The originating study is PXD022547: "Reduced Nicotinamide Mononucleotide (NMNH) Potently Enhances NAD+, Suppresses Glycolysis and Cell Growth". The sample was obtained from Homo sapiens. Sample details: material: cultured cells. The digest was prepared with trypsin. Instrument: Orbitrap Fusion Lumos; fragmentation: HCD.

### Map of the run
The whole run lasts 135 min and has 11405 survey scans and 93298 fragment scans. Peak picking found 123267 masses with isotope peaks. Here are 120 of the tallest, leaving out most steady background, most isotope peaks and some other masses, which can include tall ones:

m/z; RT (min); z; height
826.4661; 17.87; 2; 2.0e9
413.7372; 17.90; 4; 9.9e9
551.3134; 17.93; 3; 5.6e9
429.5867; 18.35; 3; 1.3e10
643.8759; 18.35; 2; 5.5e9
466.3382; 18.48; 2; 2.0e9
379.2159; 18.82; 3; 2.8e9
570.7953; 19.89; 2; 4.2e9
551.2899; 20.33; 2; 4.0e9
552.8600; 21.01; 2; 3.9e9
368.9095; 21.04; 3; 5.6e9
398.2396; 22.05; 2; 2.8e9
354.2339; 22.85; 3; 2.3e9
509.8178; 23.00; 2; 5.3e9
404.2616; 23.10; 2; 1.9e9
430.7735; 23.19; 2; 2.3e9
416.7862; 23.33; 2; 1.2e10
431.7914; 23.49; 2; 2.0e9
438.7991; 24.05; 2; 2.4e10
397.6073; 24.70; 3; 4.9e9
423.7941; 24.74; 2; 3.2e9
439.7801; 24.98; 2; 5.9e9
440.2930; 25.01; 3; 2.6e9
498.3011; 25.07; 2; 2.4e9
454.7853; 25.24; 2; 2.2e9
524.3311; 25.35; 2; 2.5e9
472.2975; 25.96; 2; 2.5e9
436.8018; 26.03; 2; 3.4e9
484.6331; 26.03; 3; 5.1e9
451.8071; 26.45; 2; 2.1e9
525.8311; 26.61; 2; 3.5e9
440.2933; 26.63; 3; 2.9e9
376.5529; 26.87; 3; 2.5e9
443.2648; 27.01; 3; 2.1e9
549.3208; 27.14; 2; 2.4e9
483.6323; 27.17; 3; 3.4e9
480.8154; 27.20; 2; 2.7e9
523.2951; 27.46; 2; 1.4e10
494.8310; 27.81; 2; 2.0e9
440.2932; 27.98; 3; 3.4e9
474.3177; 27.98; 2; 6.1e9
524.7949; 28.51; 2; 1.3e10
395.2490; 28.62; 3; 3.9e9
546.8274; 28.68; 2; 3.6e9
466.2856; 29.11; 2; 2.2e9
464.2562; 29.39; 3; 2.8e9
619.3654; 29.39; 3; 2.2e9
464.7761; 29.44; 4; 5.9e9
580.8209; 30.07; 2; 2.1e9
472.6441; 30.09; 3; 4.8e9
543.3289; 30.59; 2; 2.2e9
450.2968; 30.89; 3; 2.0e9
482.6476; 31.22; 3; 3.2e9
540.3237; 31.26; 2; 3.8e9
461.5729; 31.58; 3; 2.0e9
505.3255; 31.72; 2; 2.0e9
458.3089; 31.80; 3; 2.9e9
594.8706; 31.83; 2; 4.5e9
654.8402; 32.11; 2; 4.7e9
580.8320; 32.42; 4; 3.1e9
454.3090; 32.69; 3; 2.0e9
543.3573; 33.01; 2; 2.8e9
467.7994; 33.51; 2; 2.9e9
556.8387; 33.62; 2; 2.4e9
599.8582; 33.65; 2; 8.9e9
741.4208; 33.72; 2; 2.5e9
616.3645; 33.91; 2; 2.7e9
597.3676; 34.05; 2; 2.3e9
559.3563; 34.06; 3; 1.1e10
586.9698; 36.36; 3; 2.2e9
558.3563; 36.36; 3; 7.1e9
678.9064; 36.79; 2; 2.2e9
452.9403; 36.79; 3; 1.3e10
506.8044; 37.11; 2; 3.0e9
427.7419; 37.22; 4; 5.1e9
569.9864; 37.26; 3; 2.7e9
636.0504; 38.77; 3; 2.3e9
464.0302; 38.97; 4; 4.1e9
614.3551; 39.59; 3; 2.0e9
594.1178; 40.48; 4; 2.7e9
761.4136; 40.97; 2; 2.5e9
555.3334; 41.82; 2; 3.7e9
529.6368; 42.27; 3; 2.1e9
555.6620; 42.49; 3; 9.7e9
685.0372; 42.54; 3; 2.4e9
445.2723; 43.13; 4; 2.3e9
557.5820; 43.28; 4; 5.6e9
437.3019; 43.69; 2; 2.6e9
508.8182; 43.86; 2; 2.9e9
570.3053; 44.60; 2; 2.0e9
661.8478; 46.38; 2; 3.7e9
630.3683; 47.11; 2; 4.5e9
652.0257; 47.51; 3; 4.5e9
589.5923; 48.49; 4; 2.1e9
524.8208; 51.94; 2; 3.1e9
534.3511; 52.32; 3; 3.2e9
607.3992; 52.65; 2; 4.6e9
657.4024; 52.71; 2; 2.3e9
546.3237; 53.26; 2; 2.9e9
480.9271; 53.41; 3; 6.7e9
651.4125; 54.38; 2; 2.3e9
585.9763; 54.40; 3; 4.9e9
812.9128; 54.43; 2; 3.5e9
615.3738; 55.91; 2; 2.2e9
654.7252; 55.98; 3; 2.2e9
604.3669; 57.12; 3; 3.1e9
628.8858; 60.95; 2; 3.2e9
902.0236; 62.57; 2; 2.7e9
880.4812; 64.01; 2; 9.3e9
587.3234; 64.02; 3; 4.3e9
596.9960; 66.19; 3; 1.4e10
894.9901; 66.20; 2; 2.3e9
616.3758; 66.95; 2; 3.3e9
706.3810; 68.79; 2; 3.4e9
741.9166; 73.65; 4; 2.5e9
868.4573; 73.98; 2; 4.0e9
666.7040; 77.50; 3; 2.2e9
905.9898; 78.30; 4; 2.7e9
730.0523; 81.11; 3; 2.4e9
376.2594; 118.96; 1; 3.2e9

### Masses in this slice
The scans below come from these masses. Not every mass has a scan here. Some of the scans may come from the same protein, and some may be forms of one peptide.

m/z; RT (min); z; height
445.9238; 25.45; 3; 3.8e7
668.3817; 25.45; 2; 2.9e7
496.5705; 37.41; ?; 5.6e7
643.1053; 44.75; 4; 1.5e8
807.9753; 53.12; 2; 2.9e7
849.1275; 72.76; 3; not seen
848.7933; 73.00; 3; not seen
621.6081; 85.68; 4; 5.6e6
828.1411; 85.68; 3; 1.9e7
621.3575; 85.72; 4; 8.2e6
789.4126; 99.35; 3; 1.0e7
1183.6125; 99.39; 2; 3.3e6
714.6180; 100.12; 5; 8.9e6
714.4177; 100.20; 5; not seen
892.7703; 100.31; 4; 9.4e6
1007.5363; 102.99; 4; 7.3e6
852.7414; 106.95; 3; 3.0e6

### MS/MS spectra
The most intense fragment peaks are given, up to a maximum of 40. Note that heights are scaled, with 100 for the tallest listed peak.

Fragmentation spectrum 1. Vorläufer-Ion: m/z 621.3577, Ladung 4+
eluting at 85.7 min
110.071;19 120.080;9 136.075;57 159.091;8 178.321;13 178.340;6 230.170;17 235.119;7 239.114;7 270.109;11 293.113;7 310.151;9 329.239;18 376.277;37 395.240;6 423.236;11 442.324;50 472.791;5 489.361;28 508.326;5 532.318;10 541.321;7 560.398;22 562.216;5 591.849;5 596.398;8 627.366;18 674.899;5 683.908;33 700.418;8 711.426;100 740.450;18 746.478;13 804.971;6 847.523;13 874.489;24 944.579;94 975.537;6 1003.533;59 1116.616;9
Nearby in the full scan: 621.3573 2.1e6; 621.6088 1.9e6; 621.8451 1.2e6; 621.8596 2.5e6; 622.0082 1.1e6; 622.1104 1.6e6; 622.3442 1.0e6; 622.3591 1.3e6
Top candidate: [TMT6plex]-VLPGDYEILATHPTWALK[TMT6plex] 99%
Matched peaks:
- 711.426: b5
- 944.579: y6
- 1003.533: b7
- 136.075: imm Y
- 442.324: b2
- 376.277: y1
- 683.908: y10++
- 489.361: y2
- 874.489: b6
- 560.398: y3
- 110.071: imm H
- 627.366: y9++
- 740.450: y11++
- 329.239: b1
- 230.170: intact tag
- 847.523: y5
- 746.478: y4
- 270.109: int PGD
- 423.236: int LATH
- 532.318: y7-H2O++
- 310.151: int ATH
- 1116.616: b8
- 159.091: imm W
- 596.398: b4
- 293.113: int YE
- 235.119: int HP
- 541.321: y7++
- 239.114: int TH
- 804.971: y12++
- 975.537: a7
- 562.216: int PGDYE
- 472.791: y6++
- 674.899: y10-H2O++
- 591.849: y8++

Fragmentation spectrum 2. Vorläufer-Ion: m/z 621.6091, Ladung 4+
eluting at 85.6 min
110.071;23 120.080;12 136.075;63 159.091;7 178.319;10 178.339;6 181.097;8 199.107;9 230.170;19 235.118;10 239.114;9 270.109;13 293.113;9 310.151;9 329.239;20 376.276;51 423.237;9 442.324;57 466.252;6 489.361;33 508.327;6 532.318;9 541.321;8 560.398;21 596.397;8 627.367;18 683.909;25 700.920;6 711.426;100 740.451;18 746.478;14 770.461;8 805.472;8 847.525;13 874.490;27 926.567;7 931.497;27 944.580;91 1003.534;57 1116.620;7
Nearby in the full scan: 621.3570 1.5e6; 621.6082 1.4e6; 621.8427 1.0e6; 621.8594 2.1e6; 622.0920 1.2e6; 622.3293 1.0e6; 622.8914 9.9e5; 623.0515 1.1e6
Top candidate: [TMT6plex]-VLPGDYEILATHPTWALK[TMT6plex] selected as M+1 99%
Matched peaks:
- 711.426: b5
- 944.580: y6
- 136.075: imm Y
- 1003.534: b7
- 442.324: b2
- 376.276: y1
- 489.361: y2
- 874.490: b6
- 683.909: y10++
- 110.071: imm H
- 560.398: y3
- 329.239: b1
- 230.170: intact tag
- 740.451: y11++
- 627.367: y9++
- 746.478: y4
- 847.525: y5
- 270.109: int PGD
- 235.118: int HP
- 293.113: int YE
- 532.318: y7-H2O++
- 239.114: int TH
- 423.237: int LATH
- 199.107: int PT
- 310.151: int ATH
- 541.321: y7++
- 181.097: int PT-H2O
- 596.397: b4
- 159.091: imm W
- 1116.620: b8
- 926.567: y6-H2O

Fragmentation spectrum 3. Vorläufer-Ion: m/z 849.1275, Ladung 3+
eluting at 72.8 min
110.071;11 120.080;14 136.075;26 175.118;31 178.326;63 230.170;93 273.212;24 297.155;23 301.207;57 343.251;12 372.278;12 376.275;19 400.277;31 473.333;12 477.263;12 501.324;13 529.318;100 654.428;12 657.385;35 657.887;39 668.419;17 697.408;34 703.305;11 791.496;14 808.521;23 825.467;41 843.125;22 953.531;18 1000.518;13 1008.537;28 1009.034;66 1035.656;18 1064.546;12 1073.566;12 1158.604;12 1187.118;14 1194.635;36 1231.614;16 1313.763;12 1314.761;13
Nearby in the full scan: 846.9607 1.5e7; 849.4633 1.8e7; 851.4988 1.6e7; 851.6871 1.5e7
Top candidate: [TMT6plex]-AVEPAQQYDMFNIYIK[TMT6plex]R selected as M+1 99%
Matched peaks:
- 529.318: b3
- 230.170: intact tag
- 1009.034: y14++ iso1
- 301.207: b1
- 825.467: b6
- 657.887: y8++ iso1
- 657.385: y8++
- 697.408: b5
- 400.277: b2
- 175.118: y1
- 1008.537: y14++
- 136.075: imm Y
- 273.212: a1
- 808.521: y4
- 297.155: int PAQ
- 843.125: parent-NH3+++
- 1035.656: y6
- 953.531: b7
- 1231.614: b9
- 120.080: imm F
- 791.496: y4-NH3
- 501.324: a3
- 1314.761: y8 iso1
- 372.278: a2
- 1064.546: y15-NH3++
- 1313.763: y8
- 703.305: int PAQQYD

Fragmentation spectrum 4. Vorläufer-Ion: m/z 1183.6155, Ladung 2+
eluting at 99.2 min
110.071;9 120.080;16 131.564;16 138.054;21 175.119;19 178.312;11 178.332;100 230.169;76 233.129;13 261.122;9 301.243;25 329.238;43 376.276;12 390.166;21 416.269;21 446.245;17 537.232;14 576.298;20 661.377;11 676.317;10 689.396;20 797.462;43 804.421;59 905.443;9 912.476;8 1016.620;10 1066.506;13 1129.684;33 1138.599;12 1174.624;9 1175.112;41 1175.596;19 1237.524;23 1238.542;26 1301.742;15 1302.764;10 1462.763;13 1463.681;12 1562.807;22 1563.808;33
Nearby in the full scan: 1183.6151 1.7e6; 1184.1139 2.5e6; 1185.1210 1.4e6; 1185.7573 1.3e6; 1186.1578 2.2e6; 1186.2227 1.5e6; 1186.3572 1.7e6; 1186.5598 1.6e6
Top candidate: [TMT6plex]-VSC[Carbamidomethyl]LDTC[Carbamidomethyl]GDLLVTLQSLSR 99%
Matched peaks:
- 230.169: intact tag
- 804.421: b5
- 329.238: b1
- 1175.112: parent-NH3++
- 1129.684: y10
- 1563.808: b12 iso1
- 301.243: a1
- 1237.524: b9
- 1562.807: b12
- 416.269: b2
- 576.298: b3
- 689.396: b4
- 175.119: y1
- 1301.742: y12
- 1463.681: b11
- 1016.620: y9
- 905.443: b6
- 1174.624: parent-H2O++

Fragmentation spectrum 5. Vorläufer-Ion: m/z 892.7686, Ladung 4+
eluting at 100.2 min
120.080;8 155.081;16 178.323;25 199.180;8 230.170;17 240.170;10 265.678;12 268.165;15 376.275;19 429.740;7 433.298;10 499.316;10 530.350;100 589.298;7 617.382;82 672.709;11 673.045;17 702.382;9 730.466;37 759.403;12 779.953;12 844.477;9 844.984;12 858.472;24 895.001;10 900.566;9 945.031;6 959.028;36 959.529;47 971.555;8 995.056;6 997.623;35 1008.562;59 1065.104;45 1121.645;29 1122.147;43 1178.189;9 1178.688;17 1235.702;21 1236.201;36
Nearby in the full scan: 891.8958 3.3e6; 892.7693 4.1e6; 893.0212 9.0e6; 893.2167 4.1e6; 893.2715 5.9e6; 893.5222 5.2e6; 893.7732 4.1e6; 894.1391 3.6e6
Top candidate: [TMT6plex]-C[Carbamidomethyl]QALGVITEK[TMT6plex]ETQVILLDTPGIISPGK[TMT6plex] 99%
Matched peaks:
- 530.350: y3
- 617.382: y4
- 1008.562: b14++
- 959.529: b13++ iso1
- 1065.104: b15++
- 1122.147: b16++ iso1
- 730.466: y5
- 1236.201: b18++ iso1
- 959.028: b13++
- 997.623: y8
- 1121.645: b16++
- 858.472: b6
- 1235.702: b18++
- 376.275: y1
- 230.170: intact tag
- 1178.688: b17++ iso1
- 155.081: int PG
- 268.165: int PGI
- 779.953: b10++
- 265.678: y3++
- 844.984: b11++ iso1
- 759.403: b5
- 433.298: y2
- 499.316: y8++
- 895.001: b12++
- 1178.189: b17++
- 844.477: b11++
- 702.382: b4
- 900.566: y7
- 971.555: b7
- 589.298: b3

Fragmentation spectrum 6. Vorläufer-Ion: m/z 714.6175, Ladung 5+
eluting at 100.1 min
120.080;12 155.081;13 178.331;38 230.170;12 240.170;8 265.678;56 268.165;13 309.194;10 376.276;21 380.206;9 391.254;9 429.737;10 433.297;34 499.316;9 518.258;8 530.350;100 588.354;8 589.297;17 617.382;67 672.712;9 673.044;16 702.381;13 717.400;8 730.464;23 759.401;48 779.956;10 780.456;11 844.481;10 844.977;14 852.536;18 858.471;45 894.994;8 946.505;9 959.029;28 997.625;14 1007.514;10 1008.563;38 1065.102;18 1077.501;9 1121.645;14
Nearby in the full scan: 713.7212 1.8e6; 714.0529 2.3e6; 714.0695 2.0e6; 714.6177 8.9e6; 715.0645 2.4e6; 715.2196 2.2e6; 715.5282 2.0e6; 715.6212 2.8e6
Top candidate: [TMT6plex]-C[Carbamidomethyl]QALGVITEK[TMT6plex]ETQVILLDTPGIISPGK[TMT6plex] selected as M+1 99%
Matched peaks:
- 530.350: y3
- 617.382: y4
- 265.678: y3++
- 759.401: b5
- 858.471: b6
- 1008.563: b14++
- 433.297: y2
- 959.029: b13++
- 730.464: y5
- 376.276: y1
- 1065.102: b15++
- 589.297: b3
- 844.977: b11++ iso1
- 997.625: y8
- 1121.645: b16++
- 702.381: b4
- 155.081: int PG
- 268.165: int PGI
- 230.170: intact tag
- 780.456: b10++ iso1
- 844.481: b11++
- 309.194: y4++
- 779.956: b10++
- 499.316: y8++
- 894.994: b12++
- 518.258: b2
- 717.400: int TEK[TMT6plex]E
- 588.354: int TEK[TMT6plex]

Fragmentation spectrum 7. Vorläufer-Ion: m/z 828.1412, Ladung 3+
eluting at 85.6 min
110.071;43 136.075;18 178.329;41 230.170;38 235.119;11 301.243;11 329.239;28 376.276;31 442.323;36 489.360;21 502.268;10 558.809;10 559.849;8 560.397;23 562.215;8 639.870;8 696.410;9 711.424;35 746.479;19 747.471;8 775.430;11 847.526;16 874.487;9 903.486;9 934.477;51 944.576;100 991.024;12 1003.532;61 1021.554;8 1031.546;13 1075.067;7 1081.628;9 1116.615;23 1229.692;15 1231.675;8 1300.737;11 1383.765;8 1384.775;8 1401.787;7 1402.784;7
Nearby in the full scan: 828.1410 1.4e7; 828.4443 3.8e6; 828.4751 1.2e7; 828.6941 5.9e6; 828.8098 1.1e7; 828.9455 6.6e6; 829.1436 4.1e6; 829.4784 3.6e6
The same neutral mass as scan 1, in a different charge state and at about the same time. The peaks in common include that scan's b7, b8, y1, y2, y3, y4, y5 and y6.
Top candidate: [TMT6plex]-VLPGDYEILATHPTWALK[TMT6plex] 99%
Matched peaks:
- 944.576: y6
- 1003.532: b7
- 110.071: imm H
- 230.170: intact tag
- 442.323: b2
- 711.424: b5
- 376.276: y1
- 329.239: b1
- 560.397: y3
- 1116.615: b8
- 489.360: y2
- 746.479: y4
- 136.075: imm Y
- 847.526: y5
- 1229.692: b9
- 301.243: a1
- 1300.737: b10
- 235.119: int HP
- 1081.628: y7
- 874.487: b6
- 562.215: int PGDYE
- 1384.775: b11-H2O iso1
- 1383.765: b11-H2O
- 1402.784: b11 iso1
- 1401.787: b11

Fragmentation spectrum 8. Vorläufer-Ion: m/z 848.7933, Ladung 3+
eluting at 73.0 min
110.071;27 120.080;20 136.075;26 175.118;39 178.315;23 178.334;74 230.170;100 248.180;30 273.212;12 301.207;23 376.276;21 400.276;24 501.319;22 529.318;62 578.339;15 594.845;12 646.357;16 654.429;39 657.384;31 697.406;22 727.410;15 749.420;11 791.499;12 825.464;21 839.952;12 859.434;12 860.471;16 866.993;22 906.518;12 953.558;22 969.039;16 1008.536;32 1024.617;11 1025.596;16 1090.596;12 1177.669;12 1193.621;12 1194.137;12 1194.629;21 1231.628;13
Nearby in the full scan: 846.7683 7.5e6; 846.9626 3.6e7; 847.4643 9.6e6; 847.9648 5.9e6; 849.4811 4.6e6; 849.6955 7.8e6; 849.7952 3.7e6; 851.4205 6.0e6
Top candidate: [TMT6plex]-AVEPAQQYDMFNIYIK[TMT6plex]R 90%
Matched peaks:
- 230.170: intact tag
- 529.318: b3
- 175.118: y1
- 1008.536: y14++
- 657.384: y8++
- 136.075: imm Y
- 400.276: b2
- 301.207: b1
- 501.319: a3
- 697.406: b5
- 825.464: b6
- 120.080: imm F
- 860.471: y11++
- 1231.628: b9
- 273.212: a1
- 791.499: y4-NH3

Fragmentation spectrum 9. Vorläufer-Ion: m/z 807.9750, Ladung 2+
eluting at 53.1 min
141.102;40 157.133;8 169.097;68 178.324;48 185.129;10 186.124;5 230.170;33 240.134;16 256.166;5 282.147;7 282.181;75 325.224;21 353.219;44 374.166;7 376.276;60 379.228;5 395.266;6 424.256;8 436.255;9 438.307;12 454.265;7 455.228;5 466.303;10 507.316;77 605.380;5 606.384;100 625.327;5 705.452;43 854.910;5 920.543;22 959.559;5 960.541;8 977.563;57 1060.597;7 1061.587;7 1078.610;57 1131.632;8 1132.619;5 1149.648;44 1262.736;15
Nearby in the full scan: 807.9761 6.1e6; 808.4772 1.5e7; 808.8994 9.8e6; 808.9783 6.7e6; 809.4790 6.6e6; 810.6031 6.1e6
Top candidate: LAPALATGNTVVMK[TMT6plex] 99%
Matched peaks:
- 606.384: y3
- 507.316: y2
- 282.181: b3
- 169.097: int AP
- 376.276: y1
- 977.563: y7
- 1078.610: y8
- 1149.648: y9
- 353.219: b4
- 705.452: y4
- 141.102: int AP-CO
- 230.170: intact tag
- 920.543: y6
- 325.224: a4
- 240.134: int APA
- 1262.736: y10
- 438.307: a5
- 185.129: b2
- 466.303: b5
- 1131.632: y9-H2O
- 960.541: y7-NH3
- 157.133: a2
- 1061.587: y8-NH3
- 374.166: int TGNT
- 1060.597: y8-H2O
- 454.265: int PALAT
- 1132.619: y9-NH3
- 256.166: int ALA
- 959.559: y7-H2O

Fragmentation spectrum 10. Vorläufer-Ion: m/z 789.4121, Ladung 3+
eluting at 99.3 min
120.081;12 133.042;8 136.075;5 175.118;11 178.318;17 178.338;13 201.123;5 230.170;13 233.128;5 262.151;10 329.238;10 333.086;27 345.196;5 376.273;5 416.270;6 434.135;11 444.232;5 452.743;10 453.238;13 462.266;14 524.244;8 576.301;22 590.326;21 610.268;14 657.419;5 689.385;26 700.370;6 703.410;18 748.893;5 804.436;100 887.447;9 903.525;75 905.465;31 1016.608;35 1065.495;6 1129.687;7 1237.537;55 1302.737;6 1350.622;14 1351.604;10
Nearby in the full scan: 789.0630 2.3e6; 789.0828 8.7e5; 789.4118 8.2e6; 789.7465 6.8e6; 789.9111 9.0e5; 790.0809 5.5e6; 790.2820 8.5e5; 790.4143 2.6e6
The same neutral mass as scan 4, at another charge and at about the same time. Recurring here: scan 4's b1, b2, b3, b4, b9, y1, y9 and y10.
Top candidate: [TMT6plex]-VSC[Carbamidomethyl]LDTC[Carbamidomethyl]GDLLVTLQSLSR 99%
Matched peaks:
- 903.525: y8
- 1237.537: b9
- 1016.608: y9
- 905.465: b6
- 333.086: int C[Carbamidomethyl]GD
- 689.385: b4
- 576.301: b3
- 590.326: y5
- 703.410: y6
- 462.266: y4
- 1350.622: b10
- 230.170: intact tag
- 175.118: y1
- 434.135: int DTC[Carbamidomethyl]G
- 262.151: y2
- 329.238: b1
- 887.447: b6-H2O
- 133.042: imm C(cam)
- 1129.687: y10
- 416.270: b2
- 1065.495: b7
- 201.123: int VT

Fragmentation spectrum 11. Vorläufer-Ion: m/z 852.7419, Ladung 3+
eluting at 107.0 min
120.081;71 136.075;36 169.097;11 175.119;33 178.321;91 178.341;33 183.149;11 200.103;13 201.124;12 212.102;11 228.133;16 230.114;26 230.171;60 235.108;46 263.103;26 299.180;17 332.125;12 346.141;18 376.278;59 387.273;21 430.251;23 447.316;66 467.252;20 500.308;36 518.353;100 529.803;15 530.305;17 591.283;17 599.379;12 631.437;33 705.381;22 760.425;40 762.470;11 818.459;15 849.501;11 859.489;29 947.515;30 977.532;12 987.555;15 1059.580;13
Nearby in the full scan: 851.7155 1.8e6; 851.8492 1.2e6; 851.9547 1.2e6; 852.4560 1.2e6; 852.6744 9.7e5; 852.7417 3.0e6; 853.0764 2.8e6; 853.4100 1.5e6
Top candidate: DFTQVFDSYAQFEESMIAAK[TMT6plex] 90%
Matched peaks:
- 518.353: y3
- 120.081: imm F
- 447.316: y2
- 230.171: intact tag
- 376.278: y1
- 235.108: a2
- 136.075: imm Y
- 631.437: y4
- 230.114: int TQ
- 263.103: b2
- 346.141: b3-H2O
- 591.283: b5
- 228.133: int QV
- 200.103: int AQ
- 212.102: int TQ-H2O
- 849.501: y6
- 762.470: y5

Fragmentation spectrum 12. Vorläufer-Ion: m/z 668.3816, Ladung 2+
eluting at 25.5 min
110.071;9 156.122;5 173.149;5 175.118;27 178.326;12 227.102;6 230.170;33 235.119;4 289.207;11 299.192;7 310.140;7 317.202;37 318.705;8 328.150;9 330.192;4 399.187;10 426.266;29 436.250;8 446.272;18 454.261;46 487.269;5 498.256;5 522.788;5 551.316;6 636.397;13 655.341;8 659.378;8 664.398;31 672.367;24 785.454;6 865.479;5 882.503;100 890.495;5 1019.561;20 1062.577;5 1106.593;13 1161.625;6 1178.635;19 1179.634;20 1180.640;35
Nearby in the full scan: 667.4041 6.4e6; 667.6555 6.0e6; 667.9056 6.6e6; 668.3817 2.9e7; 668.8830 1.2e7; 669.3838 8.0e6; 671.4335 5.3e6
Top candidate: [TMT6plex]-SHPLPETAVR 99%
Matched peaks:
- 882.503: y8
- 454.261: b2
- 317.202: b1
- 230.170: intact tag
- 664.398: b4
- 426.266: a2
- 175.118: y1
- 672.367: y6
- 1019.561: y9
- 446.272: y4
- 289.207: a1
- 399.187: int PETA
- 328.150: int PET
- 110.071: imm H
- 655.341: y6-NH3
- 436.250: b2-H2O
- 659.378: parent-H2O++
- 310.140: int PET-H2O
- 785.454: y7
- 551.316: b3
- 227.102: int PE
- 1062.577: b8
- 522.788: b8-H2O++
- 487.269: b7-H2O++
- 498.256: int PETAV
- 890.495: b6
- 865.479: y8-NH3
- 235.119: int HP

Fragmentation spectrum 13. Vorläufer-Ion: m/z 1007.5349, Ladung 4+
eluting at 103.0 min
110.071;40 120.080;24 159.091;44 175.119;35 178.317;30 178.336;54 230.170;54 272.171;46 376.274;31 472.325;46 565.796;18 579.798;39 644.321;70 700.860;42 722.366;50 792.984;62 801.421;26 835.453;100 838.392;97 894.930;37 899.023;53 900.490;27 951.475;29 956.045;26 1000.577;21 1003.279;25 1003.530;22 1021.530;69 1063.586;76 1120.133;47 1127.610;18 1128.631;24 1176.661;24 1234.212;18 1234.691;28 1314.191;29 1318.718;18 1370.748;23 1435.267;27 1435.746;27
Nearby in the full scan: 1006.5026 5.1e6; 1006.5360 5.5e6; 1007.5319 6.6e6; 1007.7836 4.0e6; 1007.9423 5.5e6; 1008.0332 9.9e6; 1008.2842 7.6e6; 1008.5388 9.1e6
Top candidate: [TMT6plex]-SNYQLWHELC[Carbamidomethyl]DLISQNPDK[TMT6plex]VQSLNVDAIIR 99%
Matched peaks:
- 835.453: b5
- 838.392: b11++
- 1063.586: y17++
- 644.321: b8++
- 1021.530: b6
- 792.984: y12++
- 230.170: intact tag
- 899.023: y14++
- 722.366: b4
- 1120.133: y18++
- 472.325: y4
- 159.091: imm W
- 700.860: b9++
- 110.071: imm H
- 579.798: b7++
- 894.930: b12++
- 175.119: y1
- 1314.191: y21++
- 951.475: b13++
- 1435.267: y23++
- 956.045: y15++
- 1003.279: parent-NH3++++
- 1128.631: y10
- 1370.748: y22++
- 1003.530: parent-NH3++++ iso1
- 1000.577: y9

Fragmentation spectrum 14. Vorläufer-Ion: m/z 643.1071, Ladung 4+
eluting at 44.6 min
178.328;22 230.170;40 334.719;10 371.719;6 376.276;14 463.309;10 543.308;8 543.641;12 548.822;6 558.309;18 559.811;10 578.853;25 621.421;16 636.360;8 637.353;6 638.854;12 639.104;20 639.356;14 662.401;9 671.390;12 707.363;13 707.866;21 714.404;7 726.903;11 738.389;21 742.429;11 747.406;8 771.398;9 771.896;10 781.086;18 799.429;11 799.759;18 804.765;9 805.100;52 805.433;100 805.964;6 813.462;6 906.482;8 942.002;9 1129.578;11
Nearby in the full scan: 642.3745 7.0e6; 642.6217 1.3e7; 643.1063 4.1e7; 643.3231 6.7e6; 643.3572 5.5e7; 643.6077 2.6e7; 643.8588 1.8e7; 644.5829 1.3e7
Top candidate: [TMT6plex]-AEQLAAEAERDQPLRAQSK[TMT6plex] 99%
Matched peaks:
- 230.170: intact tag
- 578.853: y8++
- 707.866: b11++ iso1
- 639.104: parent-NH3++++ iso1
- 558.309: b3
- 376.276: y1
- 639.356: parent-NH3++++ iso2
- 707.363: b11++
- 671.390: b4
- 543.641: y12+++ iso1
- 638.854: parent-NH3++++
- 742.429: b5
- 771.896: b12++ iso1
- 463.309: y2
- 662.401: y4
- 771.398: b12++
- 543.308: y12+++
- 636.360: y9++
- 714.404: y10++
- 813.462: b6

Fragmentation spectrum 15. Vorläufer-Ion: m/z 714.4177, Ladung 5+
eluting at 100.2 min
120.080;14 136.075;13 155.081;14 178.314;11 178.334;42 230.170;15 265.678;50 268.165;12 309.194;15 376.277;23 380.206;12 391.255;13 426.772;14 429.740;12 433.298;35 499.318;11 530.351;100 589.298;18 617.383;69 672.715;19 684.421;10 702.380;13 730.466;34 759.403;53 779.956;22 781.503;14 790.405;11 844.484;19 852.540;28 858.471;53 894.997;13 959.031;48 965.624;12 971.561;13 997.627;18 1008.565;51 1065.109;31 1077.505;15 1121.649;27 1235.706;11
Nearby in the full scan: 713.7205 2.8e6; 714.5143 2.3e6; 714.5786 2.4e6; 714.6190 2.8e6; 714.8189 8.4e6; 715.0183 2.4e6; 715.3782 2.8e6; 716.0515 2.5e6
Same neutral mass as scan 5, in a different charge state and at about the same time. The peaks in common include that scan's y1, y2, y3, y3++, y4, y5, y8 and y8++.
Top candidate: [TMT6plex]-C[Carbamidomethyl]QALGVITEK[TMT6plex]ETQVILLDTPGIISPGK[TMT6plex] 99%
Matched peaks:
- 530.351: y3
- 617.383: y4
- 759.403: b5
- 858.471: b6
- 1008.565: b14++
- 265.678: y3++
- 959.031: b13++
- 433.298: y2
- 730.466: y5
- 1065.109: b15++
- 1121.649: b16++
- 376.277: y1
- 779.956: b10++
- 844.484: b11++
- 589.298: b3
- 997.627: y8
- 230.170: intact tag
- 309.194: y4++
- 155.081: int PG
- 971.561: b7
- 894.997: b12++
- 702.380: b4
- 268.165: int PGI
- 1235.706: b18++
- 499.318: y8++

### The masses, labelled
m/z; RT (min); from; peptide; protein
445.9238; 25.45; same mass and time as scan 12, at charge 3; [TMT6plex]-SHPLPETAVR; XAB2
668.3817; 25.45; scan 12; [TMT6plex]-SHPLPETAVR; XAB2
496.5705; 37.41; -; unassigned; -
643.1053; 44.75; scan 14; [TMT6plex]-AEQLAAEAERDQPLRAQSK[TMT6plex]; XAB2
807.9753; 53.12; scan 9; LAPALATGNTVVMK[TMT6plex]; ALDH1B1
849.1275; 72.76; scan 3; [TMT6plex]-AVEPAQQYDMFNIYIK[TMT6plex]R selected as M+1; XAB2
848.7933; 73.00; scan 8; [TMT6plex]-AVEPAQQYDMFNIYIK[TMT6plex]R; XAB2
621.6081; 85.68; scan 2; [TMT6plex]-VLPGDYEILATHPTWALK[TMT6plex] selected as M+1; NOMO1 (or a close relative)
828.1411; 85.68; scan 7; [TMT6plex]-VLPGDYEILATHPTWALK[TMT6plex]; NOMO1 (or a close relative)
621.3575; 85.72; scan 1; [TMT6plex]-VLPGDYEILATHPTWALK[TMT6plex]; NOMO1 (or a close relative)
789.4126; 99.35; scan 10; [TMT6plex]-VSC[Carbamidomethyl]LDTC[Carbamidomethyl]GDLLVTLQSLSR; NOMO1 (or a close relative)
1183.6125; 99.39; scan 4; [TMT6plex]-VSC[Carbamidomethyl]LDTC[Carbamidomethyl]GDLLVTLQSLSR; NOMO1 (or a close relative)
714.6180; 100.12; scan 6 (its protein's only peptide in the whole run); [TMT6plex]-C[Carbamidomethyl]QALGVITEK[TMT6plex]ETQVILLDTPGIISPGK[TMT6plex] selected as M+1; ERAL1 (rests on one peptide)
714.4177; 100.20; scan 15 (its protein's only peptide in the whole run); [TMT6plex]-C[Carbamidomethyl]QALGVITEK[TMT6plex]ETQVILLDTPGIISPGK[TMT6plex]; ERAL1 (rests on one peptide)
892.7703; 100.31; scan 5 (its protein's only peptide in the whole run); [TMT6plex]-C[Carbamidomethyl]QALGVITEK[TMT6plex]ETQVILLDTPGIISPGK[TMT6plex]; ERAL1 (rests on one peptide)
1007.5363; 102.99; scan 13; [TMT6plex]-SNYQLWHELC[Carbamidomethyl]DLISQNPDK[TMT6plex]VQSLNVDAIIR; XAB2
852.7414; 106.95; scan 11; DFTQVFDSYAQFEESMIAAK[TMT6plex]; XAB2

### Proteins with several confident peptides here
- Scans 1, 2, 4, 7 and 10: 2 peptides of BOS complex subunit NOMO1 (NOMO1, Q15155). These scans cover residues 176-193 and 509-527 of its 1222 residues. Each could also come from a close relative.
- Scans 3, 8, 11, 12, 13 and 14: 5 peptides of Pre-mRNA-splicing factor SYF1 (XAB2, Q9HCS7). These scans cover residues 158-167, 216-245, 291-310, 622-638 and 776-794 of its 855 residues.